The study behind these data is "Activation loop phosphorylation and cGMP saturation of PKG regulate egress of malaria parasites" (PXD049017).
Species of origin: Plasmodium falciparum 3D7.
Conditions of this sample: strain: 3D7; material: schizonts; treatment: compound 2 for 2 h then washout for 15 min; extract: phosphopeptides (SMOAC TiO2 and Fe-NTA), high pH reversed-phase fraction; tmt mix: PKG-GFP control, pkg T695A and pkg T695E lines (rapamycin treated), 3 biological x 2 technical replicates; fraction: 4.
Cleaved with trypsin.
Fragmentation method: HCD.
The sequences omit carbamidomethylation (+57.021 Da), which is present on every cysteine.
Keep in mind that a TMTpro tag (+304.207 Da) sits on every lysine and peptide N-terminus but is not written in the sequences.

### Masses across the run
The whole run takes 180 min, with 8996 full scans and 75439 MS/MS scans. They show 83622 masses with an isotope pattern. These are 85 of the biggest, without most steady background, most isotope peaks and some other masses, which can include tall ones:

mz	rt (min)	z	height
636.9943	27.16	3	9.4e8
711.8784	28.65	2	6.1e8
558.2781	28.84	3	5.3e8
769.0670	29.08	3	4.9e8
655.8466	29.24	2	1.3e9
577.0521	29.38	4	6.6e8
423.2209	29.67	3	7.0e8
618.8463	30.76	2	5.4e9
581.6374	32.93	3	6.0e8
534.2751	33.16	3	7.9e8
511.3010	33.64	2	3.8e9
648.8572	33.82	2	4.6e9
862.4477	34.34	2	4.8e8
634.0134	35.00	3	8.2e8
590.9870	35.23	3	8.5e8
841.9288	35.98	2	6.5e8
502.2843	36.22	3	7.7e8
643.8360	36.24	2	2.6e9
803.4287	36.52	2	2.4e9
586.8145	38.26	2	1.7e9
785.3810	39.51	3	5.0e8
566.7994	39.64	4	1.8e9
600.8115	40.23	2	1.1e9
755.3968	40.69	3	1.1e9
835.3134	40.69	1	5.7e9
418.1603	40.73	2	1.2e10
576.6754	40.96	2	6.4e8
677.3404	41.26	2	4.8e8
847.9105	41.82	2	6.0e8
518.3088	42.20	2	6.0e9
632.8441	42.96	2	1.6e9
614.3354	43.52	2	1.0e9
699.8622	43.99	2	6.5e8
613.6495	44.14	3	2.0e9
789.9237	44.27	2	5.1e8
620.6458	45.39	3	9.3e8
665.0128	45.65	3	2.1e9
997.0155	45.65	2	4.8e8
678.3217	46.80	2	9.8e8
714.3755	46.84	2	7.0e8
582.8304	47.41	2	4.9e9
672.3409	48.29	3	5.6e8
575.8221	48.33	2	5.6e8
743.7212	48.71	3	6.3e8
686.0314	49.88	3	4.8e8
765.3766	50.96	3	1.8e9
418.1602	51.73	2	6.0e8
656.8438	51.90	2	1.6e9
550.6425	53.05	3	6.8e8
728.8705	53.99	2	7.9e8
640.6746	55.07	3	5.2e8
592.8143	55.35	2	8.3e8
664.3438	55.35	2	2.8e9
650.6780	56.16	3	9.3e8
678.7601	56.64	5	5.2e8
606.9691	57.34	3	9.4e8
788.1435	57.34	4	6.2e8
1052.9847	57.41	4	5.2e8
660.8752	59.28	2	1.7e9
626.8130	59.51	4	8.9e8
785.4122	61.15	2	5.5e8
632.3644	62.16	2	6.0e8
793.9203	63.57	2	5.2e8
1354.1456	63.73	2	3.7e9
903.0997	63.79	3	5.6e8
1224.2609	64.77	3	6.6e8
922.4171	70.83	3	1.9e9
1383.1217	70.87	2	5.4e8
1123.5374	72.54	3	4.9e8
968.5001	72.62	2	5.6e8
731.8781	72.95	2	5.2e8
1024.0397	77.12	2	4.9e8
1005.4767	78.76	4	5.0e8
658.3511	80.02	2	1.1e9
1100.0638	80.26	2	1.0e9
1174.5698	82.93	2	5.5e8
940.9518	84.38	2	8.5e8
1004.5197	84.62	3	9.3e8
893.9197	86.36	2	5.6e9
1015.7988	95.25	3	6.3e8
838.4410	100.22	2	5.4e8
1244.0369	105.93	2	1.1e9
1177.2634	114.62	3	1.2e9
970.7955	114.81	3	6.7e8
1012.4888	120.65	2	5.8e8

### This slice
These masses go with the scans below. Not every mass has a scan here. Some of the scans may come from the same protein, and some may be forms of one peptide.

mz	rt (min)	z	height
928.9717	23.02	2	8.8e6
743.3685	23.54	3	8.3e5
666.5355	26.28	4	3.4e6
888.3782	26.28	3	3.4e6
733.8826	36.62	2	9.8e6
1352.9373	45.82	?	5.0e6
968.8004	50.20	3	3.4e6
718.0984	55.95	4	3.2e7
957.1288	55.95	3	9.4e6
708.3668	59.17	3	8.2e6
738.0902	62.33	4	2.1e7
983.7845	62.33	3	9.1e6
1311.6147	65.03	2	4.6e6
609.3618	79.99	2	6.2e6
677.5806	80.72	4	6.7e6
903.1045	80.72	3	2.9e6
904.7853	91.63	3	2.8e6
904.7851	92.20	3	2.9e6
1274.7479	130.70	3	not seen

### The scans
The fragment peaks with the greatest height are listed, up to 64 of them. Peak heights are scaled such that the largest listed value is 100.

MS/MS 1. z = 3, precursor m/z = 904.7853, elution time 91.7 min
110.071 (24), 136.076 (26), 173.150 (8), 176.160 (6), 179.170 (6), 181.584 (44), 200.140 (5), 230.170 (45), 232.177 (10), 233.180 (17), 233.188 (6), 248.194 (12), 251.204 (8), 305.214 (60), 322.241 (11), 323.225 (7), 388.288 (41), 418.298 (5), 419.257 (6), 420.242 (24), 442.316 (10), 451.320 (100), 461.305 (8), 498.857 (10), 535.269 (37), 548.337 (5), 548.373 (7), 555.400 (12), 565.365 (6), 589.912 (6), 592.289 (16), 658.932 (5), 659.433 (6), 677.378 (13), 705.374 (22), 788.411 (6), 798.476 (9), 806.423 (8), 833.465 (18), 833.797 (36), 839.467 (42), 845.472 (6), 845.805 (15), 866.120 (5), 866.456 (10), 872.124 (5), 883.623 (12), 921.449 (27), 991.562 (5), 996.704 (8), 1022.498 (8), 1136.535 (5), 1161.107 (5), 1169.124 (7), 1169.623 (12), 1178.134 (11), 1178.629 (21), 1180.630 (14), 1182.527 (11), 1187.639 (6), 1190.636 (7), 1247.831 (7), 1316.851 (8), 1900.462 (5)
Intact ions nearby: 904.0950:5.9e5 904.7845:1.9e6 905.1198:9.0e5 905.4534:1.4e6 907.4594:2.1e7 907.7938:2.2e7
Identified fragments: y1 at 451.320, y2 at 883.623, y2²⁺ at 442.316, y3 at 996.704, y3²⁺ at 498.857, y4²⁺ at 555.400, b1 at 420.242, b2 at 535.269, b3 at 592.289, b4 at 705.374, b5 at 806.423, b6 at 921.449, b7 at 1022.498, b8 at 1182.527, y5-H3PO4²⁺ at 589.912, b5-H2O at 788.411, a4 at 677.378, p-H3PO4³⁺ at 872.124, tag ion at 305.214
Suggested sequence: DDGLTDTCSS[+79.9663]S[+79.9663]ILKK
P(correct): 0.65
Competing matches: DDGLTDTCS[+79.9663]SS[+79.9663]ILKK - 0.25
Protein: Transcription initiation factor IIE subunit alpha, putative (PF3D7_0717300, C0H4N3)

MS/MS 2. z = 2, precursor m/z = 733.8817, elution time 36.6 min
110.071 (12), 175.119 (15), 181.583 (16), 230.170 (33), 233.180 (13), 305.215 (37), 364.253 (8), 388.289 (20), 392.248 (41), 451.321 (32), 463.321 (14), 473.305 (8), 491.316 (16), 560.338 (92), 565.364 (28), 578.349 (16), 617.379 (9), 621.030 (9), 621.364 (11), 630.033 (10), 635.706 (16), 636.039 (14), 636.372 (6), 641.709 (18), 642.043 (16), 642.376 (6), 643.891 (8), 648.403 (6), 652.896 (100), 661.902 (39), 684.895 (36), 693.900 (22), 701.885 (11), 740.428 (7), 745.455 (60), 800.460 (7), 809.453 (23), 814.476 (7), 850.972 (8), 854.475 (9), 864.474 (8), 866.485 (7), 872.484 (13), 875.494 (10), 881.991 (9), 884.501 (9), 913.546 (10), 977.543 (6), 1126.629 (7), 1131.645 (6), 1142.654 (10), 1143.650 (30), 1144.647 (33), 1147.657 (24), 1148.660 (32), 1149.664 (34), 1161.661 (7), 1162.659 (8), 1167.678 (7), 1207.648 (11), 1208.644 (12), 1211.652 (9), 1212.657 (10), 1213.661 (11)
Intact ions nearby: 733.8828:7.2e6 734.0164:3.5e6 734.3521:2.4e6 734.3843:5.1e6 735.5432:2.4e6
Identified fragments: y1 at 451.321, y2 at 565.364, y4 at 809.453, b1 at 392.248, b2 at 491.316, y3-CH4SO at 648.403, y4-CH4SO at 745.455, y6-H3PO4 at 977.543, b2-H2O at 473.305, b3-H3PO4 at 560.338, a1 at 364.253, a2 at 463.321, p-H3PO4²⁺ at 684.895, p-CH4SO²⁺ at 701.885, tag ion at 305.215
Suggested sequence: SVS[+79.9663]PM[+15.9949]NK
P(correct): 0.99
Protein: Ubiquitin carboxyl-terminal hydrolase MINDY, putative (PF3D7_1319100, A0A5K1K970)

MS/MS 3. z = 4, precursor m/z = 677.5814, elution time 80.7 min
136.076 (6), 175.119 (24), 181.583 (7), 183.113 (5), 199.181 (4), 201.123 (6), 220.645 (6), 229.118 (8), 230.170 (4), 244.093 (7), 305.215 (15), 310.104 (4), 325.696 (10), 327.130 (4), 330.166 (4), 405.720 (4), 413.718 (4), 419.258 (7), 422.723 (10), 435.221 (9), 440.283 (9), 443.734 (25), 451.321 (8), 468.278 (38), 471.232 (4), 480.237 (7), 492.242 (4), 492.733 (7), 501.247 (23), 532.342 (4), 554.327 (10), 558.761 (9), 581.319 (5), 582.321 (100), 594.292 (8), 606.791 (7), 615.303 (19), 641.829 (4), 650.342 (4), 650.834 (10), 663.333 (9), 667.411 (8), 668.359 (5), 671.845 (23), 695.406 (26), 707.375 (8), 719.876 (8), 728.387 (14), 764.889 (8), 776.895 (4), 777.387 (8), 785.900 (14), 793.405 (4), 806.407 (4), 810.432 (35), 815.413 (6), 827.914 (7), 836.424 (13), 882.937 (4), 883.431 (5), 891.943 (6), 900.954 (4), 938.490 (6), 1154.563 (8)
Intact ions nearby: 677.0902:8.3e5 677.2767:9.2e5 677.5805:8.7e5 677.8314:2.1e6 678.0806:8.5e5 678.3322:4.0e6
Identified fragments: y1 at 175.119, b1 at 468.278, b2 at 582.321, b3 at 695.406, b4 at 810.432, b5 at 938.490, b7 at 1154.563, y7-H3PO4²⁺ at 443.734, y8-H3PO4²⁺ at 501.247, y9-H3PO4²⁺ at 558.761, y10-H3PO4²⁺ at 615.303, y11-H3PO4²⁺ at 671.845, y12-H3PO4²⁺ at 728.387, y13-H3PO4²⁺ at 785.900, y14-H3PO4²⁺ at 836.424, b4-NH3 at 793.405, a1 at 440.283, a2 at 554.327, a3 at 667.411, int LD-CO at 201.123, int LD at 229.118, int DQ at 244.093, int TDI at 330.166, imm. Y at 136.076, tag ion at 305.215
Suggested sequence: YNLDQTDILLDDS[+79.9663]NSERRR
P(correct): 0.50
Competing matches: YNLDQTDILLDDSNS[+79.9663]ERRR - 0.50
Protein: Patatin-like phospholipase, putative (PF3D7_0209100, O96176)

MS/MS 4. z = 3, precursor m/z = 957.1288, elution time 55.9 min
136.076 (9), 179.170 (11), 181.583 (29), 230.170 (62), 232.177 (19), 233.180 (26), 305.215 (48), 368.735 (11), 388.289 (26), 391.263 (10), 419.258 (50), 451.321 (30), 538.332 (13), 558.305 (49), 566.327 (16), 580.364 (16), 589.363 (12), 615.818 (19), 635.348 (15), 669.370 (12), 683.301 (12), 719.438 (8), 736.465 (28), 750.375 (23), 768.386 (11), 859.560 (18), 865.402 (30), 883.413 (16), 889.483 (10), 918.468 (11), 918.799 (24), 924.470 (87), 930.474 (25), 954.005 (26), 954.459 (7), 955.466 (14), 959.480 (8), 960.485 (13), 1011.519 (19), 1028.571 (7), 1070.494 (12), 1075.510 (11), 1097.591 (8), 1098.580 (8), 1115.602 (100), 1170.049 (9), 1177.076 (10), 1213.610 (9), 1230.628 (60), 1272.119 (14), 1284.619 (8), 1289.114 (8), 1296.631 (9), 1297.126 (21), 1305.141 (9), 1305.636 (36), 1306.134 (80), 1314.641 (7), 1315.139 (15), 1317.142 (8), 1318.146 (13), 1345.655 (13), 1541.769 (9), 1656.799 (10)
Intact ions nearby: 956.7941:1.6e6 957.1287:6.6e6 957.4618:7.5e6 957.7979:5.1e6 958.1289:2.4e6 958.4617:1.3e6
Identified fragments: y1 at 451.321, y2 at 580.364, y3 at 736.465, y3²⁺ at 368.735, y5 at 1028.571, y6 at 1115.602, y6²⁺ at 558.305, y7 at 1230.628, y7²⁺ at 615.818, y8 at 1345.655, y9²⁺ at 889.483, y10²⁺ at 954.005, y11²⁺ at 1011.519, b1 at 419.258, b2 at 566.327, y3-NH3 at 719.438, y6-H2O at 1097.591, y6-NH3 at 1098.580, y7-NH3 at 1213.610, y14-H3PO4²⁺ at 1177.076, b3-H3PO4 at 635.348, b4-H3PO4 at 750.375, b5-H3PO4 at 865.402, b8-H3PO4 at 1541.769, b9-H3PO4 at 1656.799, a1 at 391.263, a2 at 538.332, p-H3PO4³⁺ at 924.470, imm. Y at 136.076, tag ion at 305.215
Suggested sequence: NFS[+79.9663]DDEKDDSYEREK
P(correct): 0.99
Protein: Patatin-like phospholipase, putative (PF3D7_0209100, O96176)

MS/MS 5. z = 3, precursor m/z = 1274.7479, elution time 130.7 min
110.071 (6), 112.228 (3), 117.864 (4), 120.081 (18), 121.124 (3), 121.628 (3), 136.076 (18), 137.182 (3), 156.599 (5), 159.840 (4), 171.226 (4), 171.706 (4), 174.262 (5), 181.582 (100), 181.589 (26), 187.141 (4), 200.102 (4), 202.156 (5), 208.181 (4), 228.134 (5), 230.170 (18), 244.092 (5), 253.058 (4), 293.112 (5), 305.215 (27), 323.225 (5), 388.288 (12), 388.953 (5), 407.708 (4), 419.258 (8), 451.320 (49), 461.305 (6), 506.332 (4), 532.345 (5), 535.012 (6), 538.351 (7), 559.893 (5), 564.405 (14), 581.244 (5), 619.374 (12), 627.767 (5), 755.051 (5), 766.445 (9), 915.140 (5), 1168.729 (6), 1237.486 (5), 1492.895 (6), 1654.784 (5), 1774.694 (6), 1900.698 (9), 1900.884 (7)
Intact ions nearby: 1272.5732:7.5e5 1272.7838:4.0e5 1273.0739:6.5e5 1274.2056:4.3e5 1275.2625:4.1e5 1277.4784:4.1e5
Identified fragments: no ion series assigned
Suggested sequence: none found

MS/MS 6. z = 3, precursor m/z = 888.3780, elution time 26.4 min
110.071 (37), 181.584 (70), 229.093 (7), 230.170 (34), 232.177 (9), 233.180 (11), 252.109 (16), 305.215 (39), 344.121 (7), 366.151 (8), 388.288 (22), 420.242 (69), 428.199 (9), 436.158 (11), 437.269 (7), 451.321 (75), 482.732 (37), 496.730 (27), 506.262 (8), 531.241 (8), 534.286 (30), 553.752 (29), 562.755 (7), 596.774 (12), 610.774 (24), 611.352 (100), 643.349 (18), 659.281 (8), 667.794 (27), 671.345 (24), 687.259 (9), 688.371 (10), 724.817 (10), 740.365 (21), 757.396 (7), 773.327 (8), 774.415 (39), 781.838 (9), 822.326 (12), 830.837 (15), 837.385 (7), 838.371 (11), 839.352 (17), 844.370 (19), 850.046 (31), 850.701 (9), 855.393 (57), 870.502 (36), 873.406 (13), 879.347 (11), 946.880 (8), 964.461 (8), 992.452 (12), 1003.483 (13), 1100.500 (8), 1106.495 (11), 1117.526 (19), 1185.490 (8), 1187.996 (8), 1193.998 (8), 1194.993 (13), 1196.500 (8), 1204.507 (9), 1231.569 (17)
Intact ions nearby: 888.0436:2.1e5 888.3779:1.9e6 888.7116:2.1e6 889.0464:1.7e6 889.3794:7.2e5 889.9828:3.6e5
Identified fragments: y1 at 451.321, y2 at 611.352, y3 at 774.415, y5 at 1003.483, y6 at 1117.526, y7 at 1231.569, b1 at 420.242, b2 at 534.286, b3 at 671.345, y3-NH3 at 757.396, y6-NH3 at 1100.500, b4-H3PO4 at 740.365, b5-H3PO4 at 855.393, b5-H3PO4²⁺ at 428.199, b6-H3PO4 at 992.452, b6-H3PO4²⁺ at 496.730, b7-H3PO4 at 1106.495, b7-H3PO4²⁺ at 553.752, b8-H3PO4²⁺ at 610.774, b9-H3PO4²⁺ at 667.794, b10-H3PO4²⁺ at 724.817, b11-H3PO4²⁺ at 781.838, b12-H3PO4²⁺ at 839.352, a3 at 643.349, int NN at 229.093, int NH at 252.109, int NND at 344.121, int HNN at 366.151, imm. H at 110.071, tag ion at 305.215
Suggested sequence: DNHS[+79.9663]DHNNNNNDNYCK
P(correct): 0.99
Protein: Uncharacterized protein (PF3D7_1421100, Q8ILN9)

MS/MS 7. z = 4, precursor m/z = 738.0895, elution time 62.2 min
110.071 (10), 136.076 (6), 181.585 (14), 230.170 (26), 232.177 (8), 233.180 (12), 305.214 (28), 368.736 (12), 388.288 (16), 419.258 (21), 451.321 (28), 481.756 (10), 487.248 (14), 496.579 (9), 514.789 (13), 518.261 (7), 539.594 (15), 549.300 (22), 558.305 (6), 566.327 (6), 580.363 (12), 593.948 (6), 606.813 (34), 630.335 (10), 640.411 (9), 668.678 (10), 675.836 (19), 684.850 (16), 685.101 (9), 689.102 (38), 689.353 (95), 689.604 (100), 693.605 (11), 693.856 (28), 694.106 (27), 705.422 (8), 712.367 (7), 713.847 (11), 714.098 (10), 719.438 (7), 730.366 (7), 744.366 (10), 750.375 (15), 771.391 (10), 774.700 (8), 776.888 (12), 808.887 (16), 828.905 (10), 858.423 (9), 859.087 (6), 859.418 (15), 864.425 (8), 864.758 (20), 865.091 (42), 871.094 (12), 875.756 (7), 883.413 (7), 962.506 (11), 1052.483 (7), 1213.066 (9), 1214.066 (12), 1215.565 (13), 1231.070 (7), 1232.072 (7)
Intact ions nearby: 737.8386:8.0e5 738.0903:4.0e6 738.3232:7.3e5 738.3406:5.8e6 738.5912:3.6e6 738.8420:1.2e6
Compared with scan 4, the neutral mass is about 79.96 Da heavier. The peaks in common include scan 4's b1, b2, y1, y2 and y3²⁺.
Identified fragments: y1 at 451.321, y2 at 580.363, y3²⁺ at 368.736, y5²⁺ at 514.789, b1 at 419.258, b2 at 566.327, y3-NH3 at 719.438, y7-H3PO4²⁺ at 606.813, b2-NH3 at 549.300, b4-H3PO4 at 750.375, b8-H3PO4²⁺ at 771.391, b9-H3PO4²⁺ at 828.905, imm. Y at 136.076, tag ion at 305.214
Suggested sequence: NFS[+79.9663]DDEKDDS[+79.9663]YEREK
P(correct): 0.99
Protein: Patatin-like phospholipase, putative (PF3D7_0209100, O96176)

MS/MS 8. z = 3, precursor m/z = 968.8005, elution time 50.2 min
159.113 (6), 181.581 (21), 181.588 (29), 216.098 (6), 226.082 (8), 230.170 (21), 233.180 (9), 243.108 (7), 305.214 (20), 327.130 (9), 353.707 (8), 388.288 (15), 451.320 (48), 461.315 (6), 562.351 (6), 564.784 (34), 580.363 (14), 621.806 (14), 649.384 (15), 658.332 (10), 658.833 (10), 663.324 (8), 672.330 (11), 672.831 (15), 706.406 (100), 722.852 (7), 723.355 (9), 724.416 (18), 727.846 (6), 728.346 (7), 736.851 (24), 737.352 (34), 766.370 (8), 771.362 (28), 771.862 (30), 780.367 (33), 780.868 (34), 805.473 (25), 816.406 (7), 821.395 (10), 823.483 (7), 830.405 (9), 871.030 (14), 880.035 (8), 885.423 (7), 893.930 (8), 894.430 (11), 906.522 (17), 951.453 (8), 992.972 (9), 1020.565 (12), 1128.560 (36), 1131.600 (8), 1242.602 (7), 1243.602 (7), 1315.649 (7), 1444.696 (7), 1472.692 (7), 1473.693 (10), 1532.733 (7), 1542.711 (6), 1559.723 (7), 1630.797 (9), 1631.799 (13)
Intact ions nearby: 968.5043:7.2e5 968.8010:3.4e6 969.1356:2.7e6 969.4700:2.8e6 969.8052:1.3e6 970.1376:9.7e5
Identified fragments: y1 at 451.320, y2 at 580.363, b1 at 461.315, b7 at 1128.560, b7²⁺ at 564.784, b8 at 1242.602, b8²⁺ at 621.806, b9²⁺ at 672.330, b10 at 1472.692, b10²⁺ at 736.851, b11 at 1559.723, b11²⁺ at 780.367, b13²⁺ at 893.930, y2-H2O at 562.351, y3-H3PO4 at 649.384, y4-H3PO4 at 706.406, y4-H3PO4²⁺ at 353.707, y5-H3PO4 at 805.473, y6-H3PO4 at 906.522, y7-H3PO4 at 1020.565, b9-H2O²⁺ at 663.324, b10-H2O²⁺ at 727.846, b11-NH3 at 1542.711, b11-H2O²⁺ at 771.362, b12-NH3²⁺ at 821.395, a10 at 1444.696, int NT at 216.098, int QN at 243.108, tag ion at 305.214, b9²⁺+i at 672.831, b10-H2O²⁺+i at 728.346, b10²⁺+i at 737.352, b11-H2O²⁺+i at 771.862, b11²⁺+i at 780.868, b13²⁺+i at 894.430, b8+i at 1243.602, b10+i at 1473.693
Suggested sequence: RNTSSYDNTESVQNTVGS[+79.9663]EK
P(correct): 0.95
Protein: Patatin-like phospholipase, putative (PF3D7_0209100, O96176)

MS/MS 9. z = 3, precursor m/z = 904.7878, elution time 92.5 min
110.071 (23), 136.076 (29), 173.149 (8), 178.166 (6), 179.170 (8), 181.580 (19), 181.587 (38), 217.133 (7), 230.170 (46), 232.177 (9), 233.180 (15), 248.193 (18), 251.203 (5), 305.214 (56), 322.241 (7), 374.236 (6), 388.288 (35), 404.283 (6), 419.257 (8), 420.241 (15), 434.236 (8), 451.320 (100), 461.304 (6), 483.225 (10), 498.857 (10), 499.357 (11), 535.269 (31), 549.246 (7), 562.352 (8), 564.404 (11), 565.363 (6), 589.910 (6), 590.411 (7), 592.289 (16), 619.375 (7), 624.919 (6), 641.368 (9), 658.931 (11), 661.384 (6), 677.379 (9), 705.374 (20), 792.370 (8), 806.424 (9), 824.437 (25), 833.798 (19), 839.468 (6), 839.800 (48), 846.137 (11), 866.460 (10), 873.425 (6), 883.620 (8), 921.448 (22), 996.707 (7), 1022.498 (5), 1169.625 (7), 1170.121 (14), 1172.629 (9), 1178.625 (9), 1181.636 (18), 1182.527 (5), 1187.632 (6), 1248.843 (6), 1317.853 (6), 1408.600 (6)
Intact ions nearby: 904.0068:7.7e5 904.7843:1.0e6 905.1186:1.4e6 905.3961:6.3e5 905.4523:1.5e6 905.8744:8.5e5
Identified fragments: y1 at 451.320, y2 at 883.620, y3 at 996.707, y3²⁺ at 498.857, b1 at 420.241, b2 at 535.269, b3 at 592.289, b4 at 705.374, b5 at 806.424, b6 at 921.448, b7 at 1022.498, b8 at 1182.527, y5-H3PO4²⁺ at 589.910, a4 at 677.379, tag ion at 305.214, y3²⁺+i at 499.357, y5-H3PO4²⁺+i at 590.411
Suggested sequence: DDGLTDTCSS[+79.9663]S[+79.9663]ILKK
P(correct): 0.70
Competing matches: DDGLTDTCS[+79.9663]SS[+79.9663]ILKK - 0.25; DDGLTDTCS[+79.9663]S[+79.9663]SILKK - 0.05
Protein: Transcription initiation factor IIE subunit alpha, putative (PF3D7_0717300, C0H4N3)

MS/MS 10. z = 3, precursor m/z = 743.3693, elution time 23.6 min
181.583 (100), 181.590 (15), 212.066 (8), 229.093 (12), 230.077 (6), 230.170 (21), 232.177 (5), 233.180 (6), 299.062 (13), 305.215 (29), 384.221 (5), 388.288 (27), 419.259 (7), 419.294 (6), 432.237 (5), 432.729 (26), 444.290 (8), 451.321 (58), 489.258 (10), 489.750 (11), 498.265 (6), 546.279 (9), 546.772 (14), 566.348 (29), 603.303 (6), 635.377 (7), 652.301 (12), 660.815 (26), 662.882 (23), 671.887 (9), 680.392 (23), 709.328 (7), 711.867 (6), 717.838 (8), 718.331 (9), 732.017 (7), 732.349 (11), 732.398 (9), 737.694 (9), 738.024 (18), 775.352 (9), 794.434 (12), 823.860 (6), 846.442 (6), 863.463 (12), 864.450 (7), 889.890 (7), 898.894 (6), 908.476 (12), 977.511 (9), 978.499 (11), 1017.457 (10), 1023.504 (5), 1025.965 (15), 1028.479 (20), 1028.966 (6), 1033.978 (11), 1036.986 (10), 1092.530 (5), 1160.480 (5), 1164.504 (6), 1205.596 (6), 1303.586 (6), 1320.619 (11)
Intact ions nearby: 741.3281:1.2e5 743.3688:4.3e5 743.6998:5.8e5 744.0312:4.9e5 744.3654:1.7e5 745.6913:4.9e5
Identified fragments: y1 at 451.321, y2 at 566.348, y3 at 680.392, y4 at 794.434, y5 at 908.476, y6 at 1023.504, b3 at 635.377, b5 at 863.463, b5²⁺ at 432.237, b6 at 977.511, b6²⁺ at 489.258, b7²⁺ at 546.279, b8 at 1205.596, b8²⁺ at 603.303, b9 at 1320.619, b9²⁺ at 660.815, b10²⁺ at 717.838, b4-NH3 at 732.398, b5-NH3 at 846.442, b9-NH3 at 1303.586, b9-NH3²⁺ at 652.301, b10-NH3²⁺ at 709.328, p-NH3³⁺ at 737.694, tag ion at 305.215, p-NH3³⁺+i at 738.024
Suggested sequence: RSSNNNNNDNNNDK
P(correct): 0.99
Protein: Uncharacterized protein (PF3D7_1421100, Q8ILN9)

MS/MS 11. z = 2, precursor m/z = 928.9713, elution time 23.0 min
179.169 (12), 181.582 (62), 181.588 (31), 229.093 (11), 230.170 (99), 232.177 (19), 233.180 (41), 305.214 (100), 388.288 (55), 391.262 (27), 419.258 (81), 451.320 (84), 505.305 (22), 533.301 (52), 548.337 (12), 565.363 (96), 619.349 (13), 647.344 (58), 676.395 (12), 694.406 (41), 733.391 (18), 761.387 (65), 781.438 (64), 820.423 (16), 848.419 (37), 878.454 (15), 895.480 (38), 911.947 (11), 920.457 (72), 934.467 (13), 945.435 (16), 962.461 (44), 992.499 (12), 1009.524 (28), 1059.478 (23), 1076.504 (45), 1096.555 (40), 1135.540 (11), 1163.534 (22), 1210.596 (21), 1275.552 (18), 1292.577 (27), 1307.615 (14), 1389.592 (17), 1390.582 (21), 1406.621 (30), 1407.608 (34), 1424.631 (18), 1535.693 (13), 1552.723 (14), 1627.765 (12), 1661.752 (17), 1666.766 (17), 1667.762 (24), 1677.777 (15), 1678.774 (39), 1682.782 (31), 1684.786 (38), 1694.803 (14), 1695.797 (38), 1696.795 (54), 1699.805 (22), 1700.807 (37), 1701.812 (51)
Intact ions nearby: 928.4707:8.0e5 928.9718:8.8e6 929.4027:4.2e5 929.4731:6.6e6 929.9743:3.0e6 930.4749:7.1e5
Identified fragments: y1 at 451.320, y2 at 565.363, y3 at 694.406, y4 at 781.438, y5 at 895.480, y6 at 1009.524, y7 at 1096.555, y8 at 1210.596, b1 at 419.258, b2 at 533.301, b3 at 647.344, b4 at 761.387, b5 at 848.419, b6 at 962.461, b7 at 1076.504, b8 at 1163.534, b9 at 1292.577, b10 at 1406.621, y2-NH3 at 548.337, y3-H2O at 676.395, y5-NH3 at 878.454, y6-NH3 at 992.499, y9-NH3 at 1307.615, b6-NH3 at 945.435, b7-NH3 at 1059.478, b9-NH3 at 1275.552, b10-NH3 at 1389.592, a1 at 391.262, a2 at 505.305, a3 at 619.349, a4 at 733.391, a5 at 820.423, a6 at 934.467, a8 at 1135.540, p-NH3²⁺ at 920.457, int NN at 229.093, tag ion at 305.214
Suggested sequence: NNNNSNNSENK
P(correct): 0.99
Protein: Clathrin adaptor domain-containing protein, putative (PF3D7_1246300, Q8I4W9)

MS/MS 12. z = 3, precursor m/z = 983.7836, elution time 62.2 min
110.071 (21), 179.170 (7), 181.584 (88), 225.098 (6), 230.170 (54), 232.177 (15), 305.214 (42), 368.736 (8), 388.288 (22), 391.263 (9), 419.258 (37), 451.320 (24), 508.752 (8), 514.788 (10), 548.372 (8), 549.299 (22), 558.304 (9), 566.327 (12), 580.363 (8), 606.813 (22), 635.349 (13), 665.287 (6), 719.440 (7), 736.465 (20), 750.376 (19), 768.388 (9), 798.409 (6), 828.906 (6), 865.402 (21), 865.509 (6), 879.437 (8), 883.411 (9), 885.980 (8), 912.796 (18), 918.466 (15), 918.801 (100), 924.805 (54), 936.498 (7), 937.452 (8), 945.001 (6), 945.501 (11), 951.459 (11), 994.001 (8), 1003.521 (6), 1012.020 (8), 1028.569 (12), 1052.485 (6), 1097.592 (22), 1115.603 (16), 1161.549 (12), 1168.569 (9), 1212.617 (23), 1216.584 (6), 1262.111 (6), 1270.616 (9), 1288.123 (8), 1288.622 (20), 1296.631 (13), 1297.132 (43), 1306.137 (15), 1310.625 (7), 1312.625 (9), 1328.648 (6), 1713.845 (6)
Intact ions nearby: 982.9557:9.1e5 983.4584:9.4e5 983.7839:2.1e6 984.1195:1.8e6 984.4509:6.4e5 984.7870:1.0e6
Same neutral mass as scan 7, in a different charge state and at about the same time. Recurring here: that scan's b1, b2, y1, y2, y3²⁺ and y5²⁺.
Identified fragments: y1 at 451.320, y2 at 580.363, y3 at 736.465, y3²⁺ at 368.736, y4 at 865.509, y5 at 1028.569, y5²⁺ at 514.788, b1 at 419.258, b2 at 566.327, y3-NH3 at 719.440, y6-H3PO4 at 1097.592, y7-H3PO4 at 1212.617, y7-H3PO4²⁺ at 606.813, y10-H3PO4²⁺ at 945.001, b2-NH3 at 549.299, b3-H3PO4 at 635.349, b4-H3PO4 at 750.376, b5-H3PO4 at 865.402, b9-H3PO4²⁺ at 828.906, a1 at 391.263, tag ion at 305.214, y10-H3PO4²⁺+i at 945.501
Suggested sequence: NFS[+79.9663]DDEKDDS[+79.9663]YEREK
P(correct): 0.99
Protein: Patatin-like phospholipase, putative (PF3D7_0209100, O96176)

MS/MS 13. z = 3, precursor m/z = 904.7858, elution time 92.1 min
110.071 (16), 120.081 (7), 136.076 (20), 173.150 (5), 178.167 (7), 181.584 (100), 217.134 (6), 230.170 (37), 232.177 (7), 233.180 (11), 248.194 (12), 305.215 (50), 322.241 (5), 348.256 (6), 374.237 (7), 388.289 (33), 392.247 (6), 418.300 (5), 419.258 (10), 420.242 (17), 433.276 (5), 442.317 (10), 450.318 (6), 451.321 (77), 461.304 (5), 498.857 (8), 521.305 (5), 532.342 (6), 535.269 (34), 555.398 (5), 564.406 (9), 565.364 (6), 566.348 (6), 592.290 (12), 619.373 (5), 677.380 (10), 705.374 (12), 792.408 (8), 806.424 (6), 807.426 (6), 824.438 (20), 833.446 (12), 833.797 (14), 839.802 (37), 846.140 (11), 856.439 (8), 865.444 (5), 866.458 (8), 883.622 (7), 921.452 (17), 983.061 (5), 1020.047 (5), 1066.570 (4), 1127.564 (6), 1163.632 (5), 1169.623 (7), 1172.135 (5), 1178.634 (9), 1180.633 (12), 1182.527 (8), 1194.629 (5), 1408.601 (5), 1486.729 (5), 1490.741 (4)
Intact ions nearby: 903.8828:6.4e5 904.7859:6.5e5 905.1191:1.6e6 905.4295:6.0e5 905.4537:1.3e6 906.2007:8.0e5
Identified fragments: y1 at 451.321, y2 at 883.622, y2²⁺ at 442.317, y3²⁺ at 498.857, y4²⁺ at 555.398, b1 at 420.242, b2 at 535.269, b3 at 592.290, b4 at 705.374, b5 at 806.424, b6 at 921.452, b8 at 1182.527, a1 at 392.247, a4 at 677.380, tag ion at 305.215
Suggested sequence: DDGLTDTCSS[+79.9663]S[+79.9663]ILKK
P(correct): 0.40
Competing matches: DDGLTDTCS[+79.9663]S[+79.9663]SILKK - 0.25; DDGLTDTCS[+79.9663]SS[+79.9663]ILKK - 0.20
Protein: Transcription initiation factor IIE subunit alpha, putative (PF3D7_0717300, C0H4N3)

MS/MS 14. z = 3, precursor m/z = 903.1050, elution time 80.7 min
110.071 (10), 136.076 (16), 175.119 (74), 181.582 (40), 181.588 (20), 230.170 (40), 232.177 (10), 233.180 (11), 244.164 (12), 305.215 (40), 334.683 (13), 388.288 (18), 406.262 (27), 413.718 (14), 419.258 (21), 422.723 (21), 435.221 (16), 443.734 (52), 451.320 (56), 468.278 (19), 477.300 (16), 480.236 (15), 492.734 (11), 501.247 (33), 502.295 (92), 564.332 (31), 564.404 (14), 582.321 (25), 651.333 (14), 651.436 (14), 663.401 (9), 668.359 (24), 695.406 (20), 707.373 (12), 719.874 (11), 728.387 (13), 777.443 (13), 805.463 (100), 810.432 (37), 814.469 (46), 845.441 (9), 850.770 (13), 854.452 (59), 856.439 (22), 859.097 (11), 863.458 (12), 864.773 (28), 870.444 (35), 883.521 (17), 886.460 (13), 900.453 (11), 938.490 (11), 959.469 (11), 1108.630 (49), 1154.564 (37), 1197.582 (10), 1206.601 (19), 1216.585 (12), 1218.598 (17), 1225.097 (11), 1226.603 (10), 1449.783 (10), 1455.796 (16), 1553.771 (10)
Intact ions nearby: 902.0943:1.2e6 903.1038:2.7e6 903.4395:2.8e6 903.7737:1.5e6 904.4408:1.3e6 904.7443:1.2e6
Identified fragments: y1 at 175.119, y3²⁺ at 244.164, b1 at 468.278, b2 at 582.321, b3 at 695.406, b4 at 810.432, b5 at 938.490, b7 at 1154.564, y7-H3PO4 at 886.460, y7-H3PO4²⁺ at 443.734, y8-H3PO4²⁺ at 501.247, y12-H3PO4²⁺ at 728.387, y15-H3PO4²⁺ at 900.453, p-H3PO4³⁺ at 870.444, imm. Y at 136.076, tag ion at 305.215
Suggested sequence: YNLDQTDILLDDS[+79.9663]NSERRR
P(correct): 0.55
Competing matches: YNLDQTDILLDDSNS[+79.9663]ERRR - 0.45
Protein: Patatin-like phospholipase, putative (PF3D7_0209100, O96176)

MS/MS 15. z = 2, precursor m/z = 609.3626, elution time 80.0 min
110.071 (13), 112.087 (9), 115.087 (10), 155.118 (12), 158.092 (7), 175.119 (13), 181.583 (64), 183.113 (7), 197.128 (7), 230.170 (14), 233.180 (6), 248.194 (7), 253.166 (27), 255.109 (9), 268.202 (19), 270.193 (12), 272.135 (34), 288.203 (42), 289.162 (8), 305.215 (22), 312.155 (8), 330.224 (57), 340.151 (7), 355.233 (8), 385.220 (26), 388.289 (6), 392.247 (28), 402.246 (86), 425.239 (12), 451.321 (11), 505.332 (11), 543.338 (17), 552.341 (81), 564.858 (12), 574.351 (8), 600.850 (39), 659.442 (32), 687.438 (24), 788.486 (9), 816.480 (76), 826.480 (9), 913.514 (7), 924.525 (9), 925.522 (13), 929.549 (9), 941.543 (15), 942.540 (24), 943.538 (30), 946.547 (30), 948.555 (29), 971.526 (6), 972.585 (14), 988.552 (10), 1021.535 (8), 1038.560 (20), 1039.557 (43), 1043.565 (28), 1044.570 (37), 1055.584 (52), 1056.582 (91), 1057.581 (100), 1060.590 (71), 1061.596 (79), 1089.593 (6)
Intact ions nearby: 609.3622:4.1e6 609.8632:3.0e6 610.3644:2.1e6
Identified fragments: y1 at 175.119, y2 at 288.203, y6 at 826.480, b1 at 392.247, b2 at 505.332, y1-NH3 at 158.092, y2-H2O at 270.193, p-NH3²⁺ at 600.850, imm. R-NH3 at 112.087, tag ion at 305.215
Suggested sequence: SLYYVLR
P(correct): 0.50
Competing matches: another sequence or form - 0.50
Protein: Development protein (PF3D7_1369200, A0A5K1K8M3), if the peptide is right

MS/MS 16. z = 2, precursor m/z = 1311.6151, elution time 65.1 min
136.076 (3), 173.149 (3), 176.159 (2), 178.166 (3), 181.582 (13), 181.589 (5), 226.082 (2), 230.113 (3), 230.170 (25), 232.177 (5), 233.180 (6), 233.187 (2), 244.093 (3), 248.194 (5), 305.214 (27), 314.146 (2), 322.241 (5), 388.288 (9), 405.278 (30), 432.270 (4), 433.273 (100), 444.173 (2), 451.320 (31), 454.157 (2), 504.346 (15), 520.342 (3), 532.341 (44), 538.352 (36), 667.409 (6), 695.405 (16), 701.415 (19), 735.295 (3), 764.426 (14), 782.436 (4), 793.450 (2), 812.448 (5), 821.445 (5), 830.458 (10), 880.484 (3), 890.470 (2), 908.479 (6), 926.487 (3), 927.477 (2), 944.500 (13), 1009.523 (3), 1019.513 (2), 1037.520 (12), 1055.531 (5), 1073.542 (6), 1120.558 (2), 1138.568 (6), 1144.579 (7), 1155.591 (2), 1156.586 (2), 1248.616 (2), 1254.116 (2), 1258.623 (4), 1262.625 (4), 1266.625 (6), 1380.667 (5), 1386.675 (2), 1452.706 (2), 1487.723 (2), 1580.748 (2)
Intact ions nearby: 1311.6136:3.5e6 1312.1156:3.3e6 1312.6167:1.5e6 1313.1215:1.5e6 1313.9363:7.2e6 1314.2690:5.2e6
Identified fragments: y1 at 451.320, y2 at 538.352, y3 at 701.415, y4 at 830.458, y5 at 944.500, y6 at 1073.542, y7 at 1144.579, y8 at 1258.623, y9 at 1386.675, y10 at 1487.723, b1 at 433.273, b2 at 532.341, b3 at 695.405, b4 at 782.436, y2-H2O at 520.342, y4-H2O at 812.448, y5-H2O at 926.487, y5-NH3 at 927.477, y6-H2O at 1055.531, b4-H2O at 764.426, b5-H2O at 821.445, b6-H3PO4 at 908.479, b7-H3PO4 at 1037.520, b8-H3PO4 at 1138.568, b9-H3PO4 at 1266.625, b10-H3PO4 at 1380.667, b12-H3PO4 at 1580.748, a1 at 405.278, a2 at 504.346, a3 at 667.409, p-H3PO4²⁺ at 1262.625, int EN-H2O at 226.082, int TQ at 230.113, int EN at 244.093, int QNA at 314.146, int AENE at 444.173, imm. Y at 136.076, tag ion at 305.214
Suggested sequence: QVYSGS[+79.9663]ETQNAENEYSK
P(correct): 0.70
Competing matches: QVYS[+79.9663]GSETQNAENEYSK - 0.15; QVYSGSET[+79.9663]QNAENEYSK - 0.15
Protein: Patatin-like phospholipase, putative (PF3D7_0209100, O96176)

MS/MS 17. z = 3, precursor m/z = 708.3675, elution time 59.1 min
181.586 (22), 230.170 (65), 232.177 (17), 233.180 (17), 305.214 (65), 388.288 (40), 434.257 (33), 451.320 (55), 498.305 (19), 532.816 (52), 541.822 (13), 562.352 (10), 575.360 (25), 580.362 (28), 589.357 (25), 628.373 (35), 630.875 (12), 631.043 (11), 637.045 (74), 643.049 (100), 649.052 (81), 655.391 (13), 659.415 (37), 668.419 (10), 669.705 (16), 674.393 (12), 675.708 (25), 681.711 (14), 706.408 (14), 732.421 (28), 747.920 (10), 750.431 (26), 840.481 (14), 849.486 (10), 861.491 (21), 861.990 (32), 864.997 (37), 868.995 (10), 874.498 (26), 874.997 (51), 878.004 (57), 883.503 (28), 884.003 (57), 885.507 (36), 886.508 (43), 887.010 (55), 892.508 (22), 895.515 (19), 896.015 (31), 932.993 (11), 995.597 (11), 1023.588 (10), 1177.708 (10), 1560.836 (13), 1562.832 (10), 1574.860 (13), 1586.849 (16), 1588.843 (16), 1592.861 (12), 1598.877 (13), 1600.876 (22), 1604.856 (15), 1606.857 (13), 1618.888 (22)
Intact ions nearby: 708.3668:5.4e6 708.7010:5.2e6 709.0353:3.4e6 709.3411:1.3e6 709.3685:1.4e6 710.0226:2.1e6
Identified fragments: y1 at 451.320, y2 at 580.362, b1 at 434.257, b3 at 995.597, b3²⁺ at 498.305, y2-H2O at 562.352, y4-H3PO4 at 750.431, b4-H3PO4²⁺ at 532.816, b5-H3PO4 at 1177.708, b5-H3PO4²⁺ at 589.357, p-H3PO4³⁺ at 675.708, tag ion at 305.214
Suggested sequence: EKES[+79.9663]ITS[+79.9663]EK
P(correct): 0.65
Competing matches: EKES[+79.9663]IT[+79.9663]SEK - 0.30
Protein: Spindle assembly abnormal protein 6, putative (PF3D7_0607600, C6KSS4)

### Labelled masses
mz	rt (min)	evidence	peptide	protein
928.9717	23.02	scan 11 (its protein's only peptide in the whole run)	NNNNSNNSENK	Clathrin adaptor domain-containing protein, putative (Q8I4W9) (rests on one peptide)
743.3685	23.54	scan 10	RSSNNNNNDNNNDK	Uncharacterized protein (Q8ILN9)
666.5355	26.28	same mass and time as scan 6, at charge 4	DNHS[+79.9663]DHNNNNNDNYCK	Uncharacterized protein (Q8ILN9)
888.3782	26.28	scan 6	DNHS[+79.9663]DHNNNNNDNYCK	Uncharacterized protein (Q8ILN9)
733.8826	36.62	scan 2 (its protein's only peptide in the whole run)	SVS[+79.9663]PM[+15.9949]NK	Ubiquitin carboxyl-terminal hydrolase MINDY, putative (A0A5K1K970) (rests on one peptide)
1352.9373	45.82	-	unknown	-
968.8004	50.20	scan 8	RNTSSYDNTESVQNTVGS[+79.9663]EK	Patatin-like phospholipase, putative (O96176)
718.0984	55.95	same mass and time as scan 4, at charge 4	NFS[+79.9663]DDEKDDSYEREK	Patatin-like phospholipase, putative (O96176)
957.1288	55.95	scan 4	NFS[+79.9663]DDEKDDSYEREK	Patatin-like phospholipase, putative (O96176)
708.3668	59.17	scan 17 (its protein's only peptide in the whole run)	EKES[+79.9663]ITS[+79.9663]EK (site uncertain)	Spindle assembly abnormal protein 6, putative (C6KSS4) (rests on one peptide)
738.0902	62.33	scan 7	NFS[+79.9663]DDEKDDS[+79.9663]YEREK	Patatin-like phospholipase, putative (O96176)
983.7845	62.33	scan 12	NFS[+79.9663]DDEKDDS[+79.9663]YEREK	Patatin-like phospholipase, putative (O96176)
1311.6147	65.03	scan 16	QVYSGS[+79.9663]ETQNAENEYSK (site uncertain)	Patatin-like phospholipase, putative (O96176)
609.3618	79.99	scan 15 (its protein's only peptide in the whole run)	SLYYVLR (only a guess)	Development protein (A0A5K1K8M3), if the peptide is right (rests on one peptide)
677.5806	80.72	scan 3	YNLDQTDILLDDS[+79.9663]NSERRR (site uncertain)	Patatin-like phospholipase, putative (O96176)
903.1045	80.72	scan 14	YNLDQTDILLDDS[+79.9663]NSERRR (site uncertain)	Patatin-like phospholipase, putative (O96176)
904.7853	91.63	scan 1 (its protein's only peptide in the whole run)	DDGLTDTCSS[+79.9663]S[+79.9663]ILKK (site uncertain)	Transcription initiation factor IIE subunit alpha, putative (C0H4N3) (rests on one peptide)
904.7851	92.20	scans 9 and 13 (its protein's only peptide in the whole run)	DDGLTDTCSS[+79.9663]S[+79.9663]ILKK (site uncertain)	Transcription initiation factor IIE subunit alpha, putative (C0H4N3) (rests on one peptide)
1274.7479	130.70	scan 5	unknown	-

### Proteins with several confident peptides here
- Scans 3, 4, 7, 8, 12, 14 and 16: 4 peptides of Patatin-like phospholipase, putative (PF3D7_0209100, O96176). These scans cover residues 18-49, 160-179 and 206-224 of its 679 residues.
- Scans 6 and 10: 2 peptides of Uncharacterized protein (PF3D7_1421100, Q8ILN9). These scans cover residues 39-52 and 1009-1024 of its 1253 residues.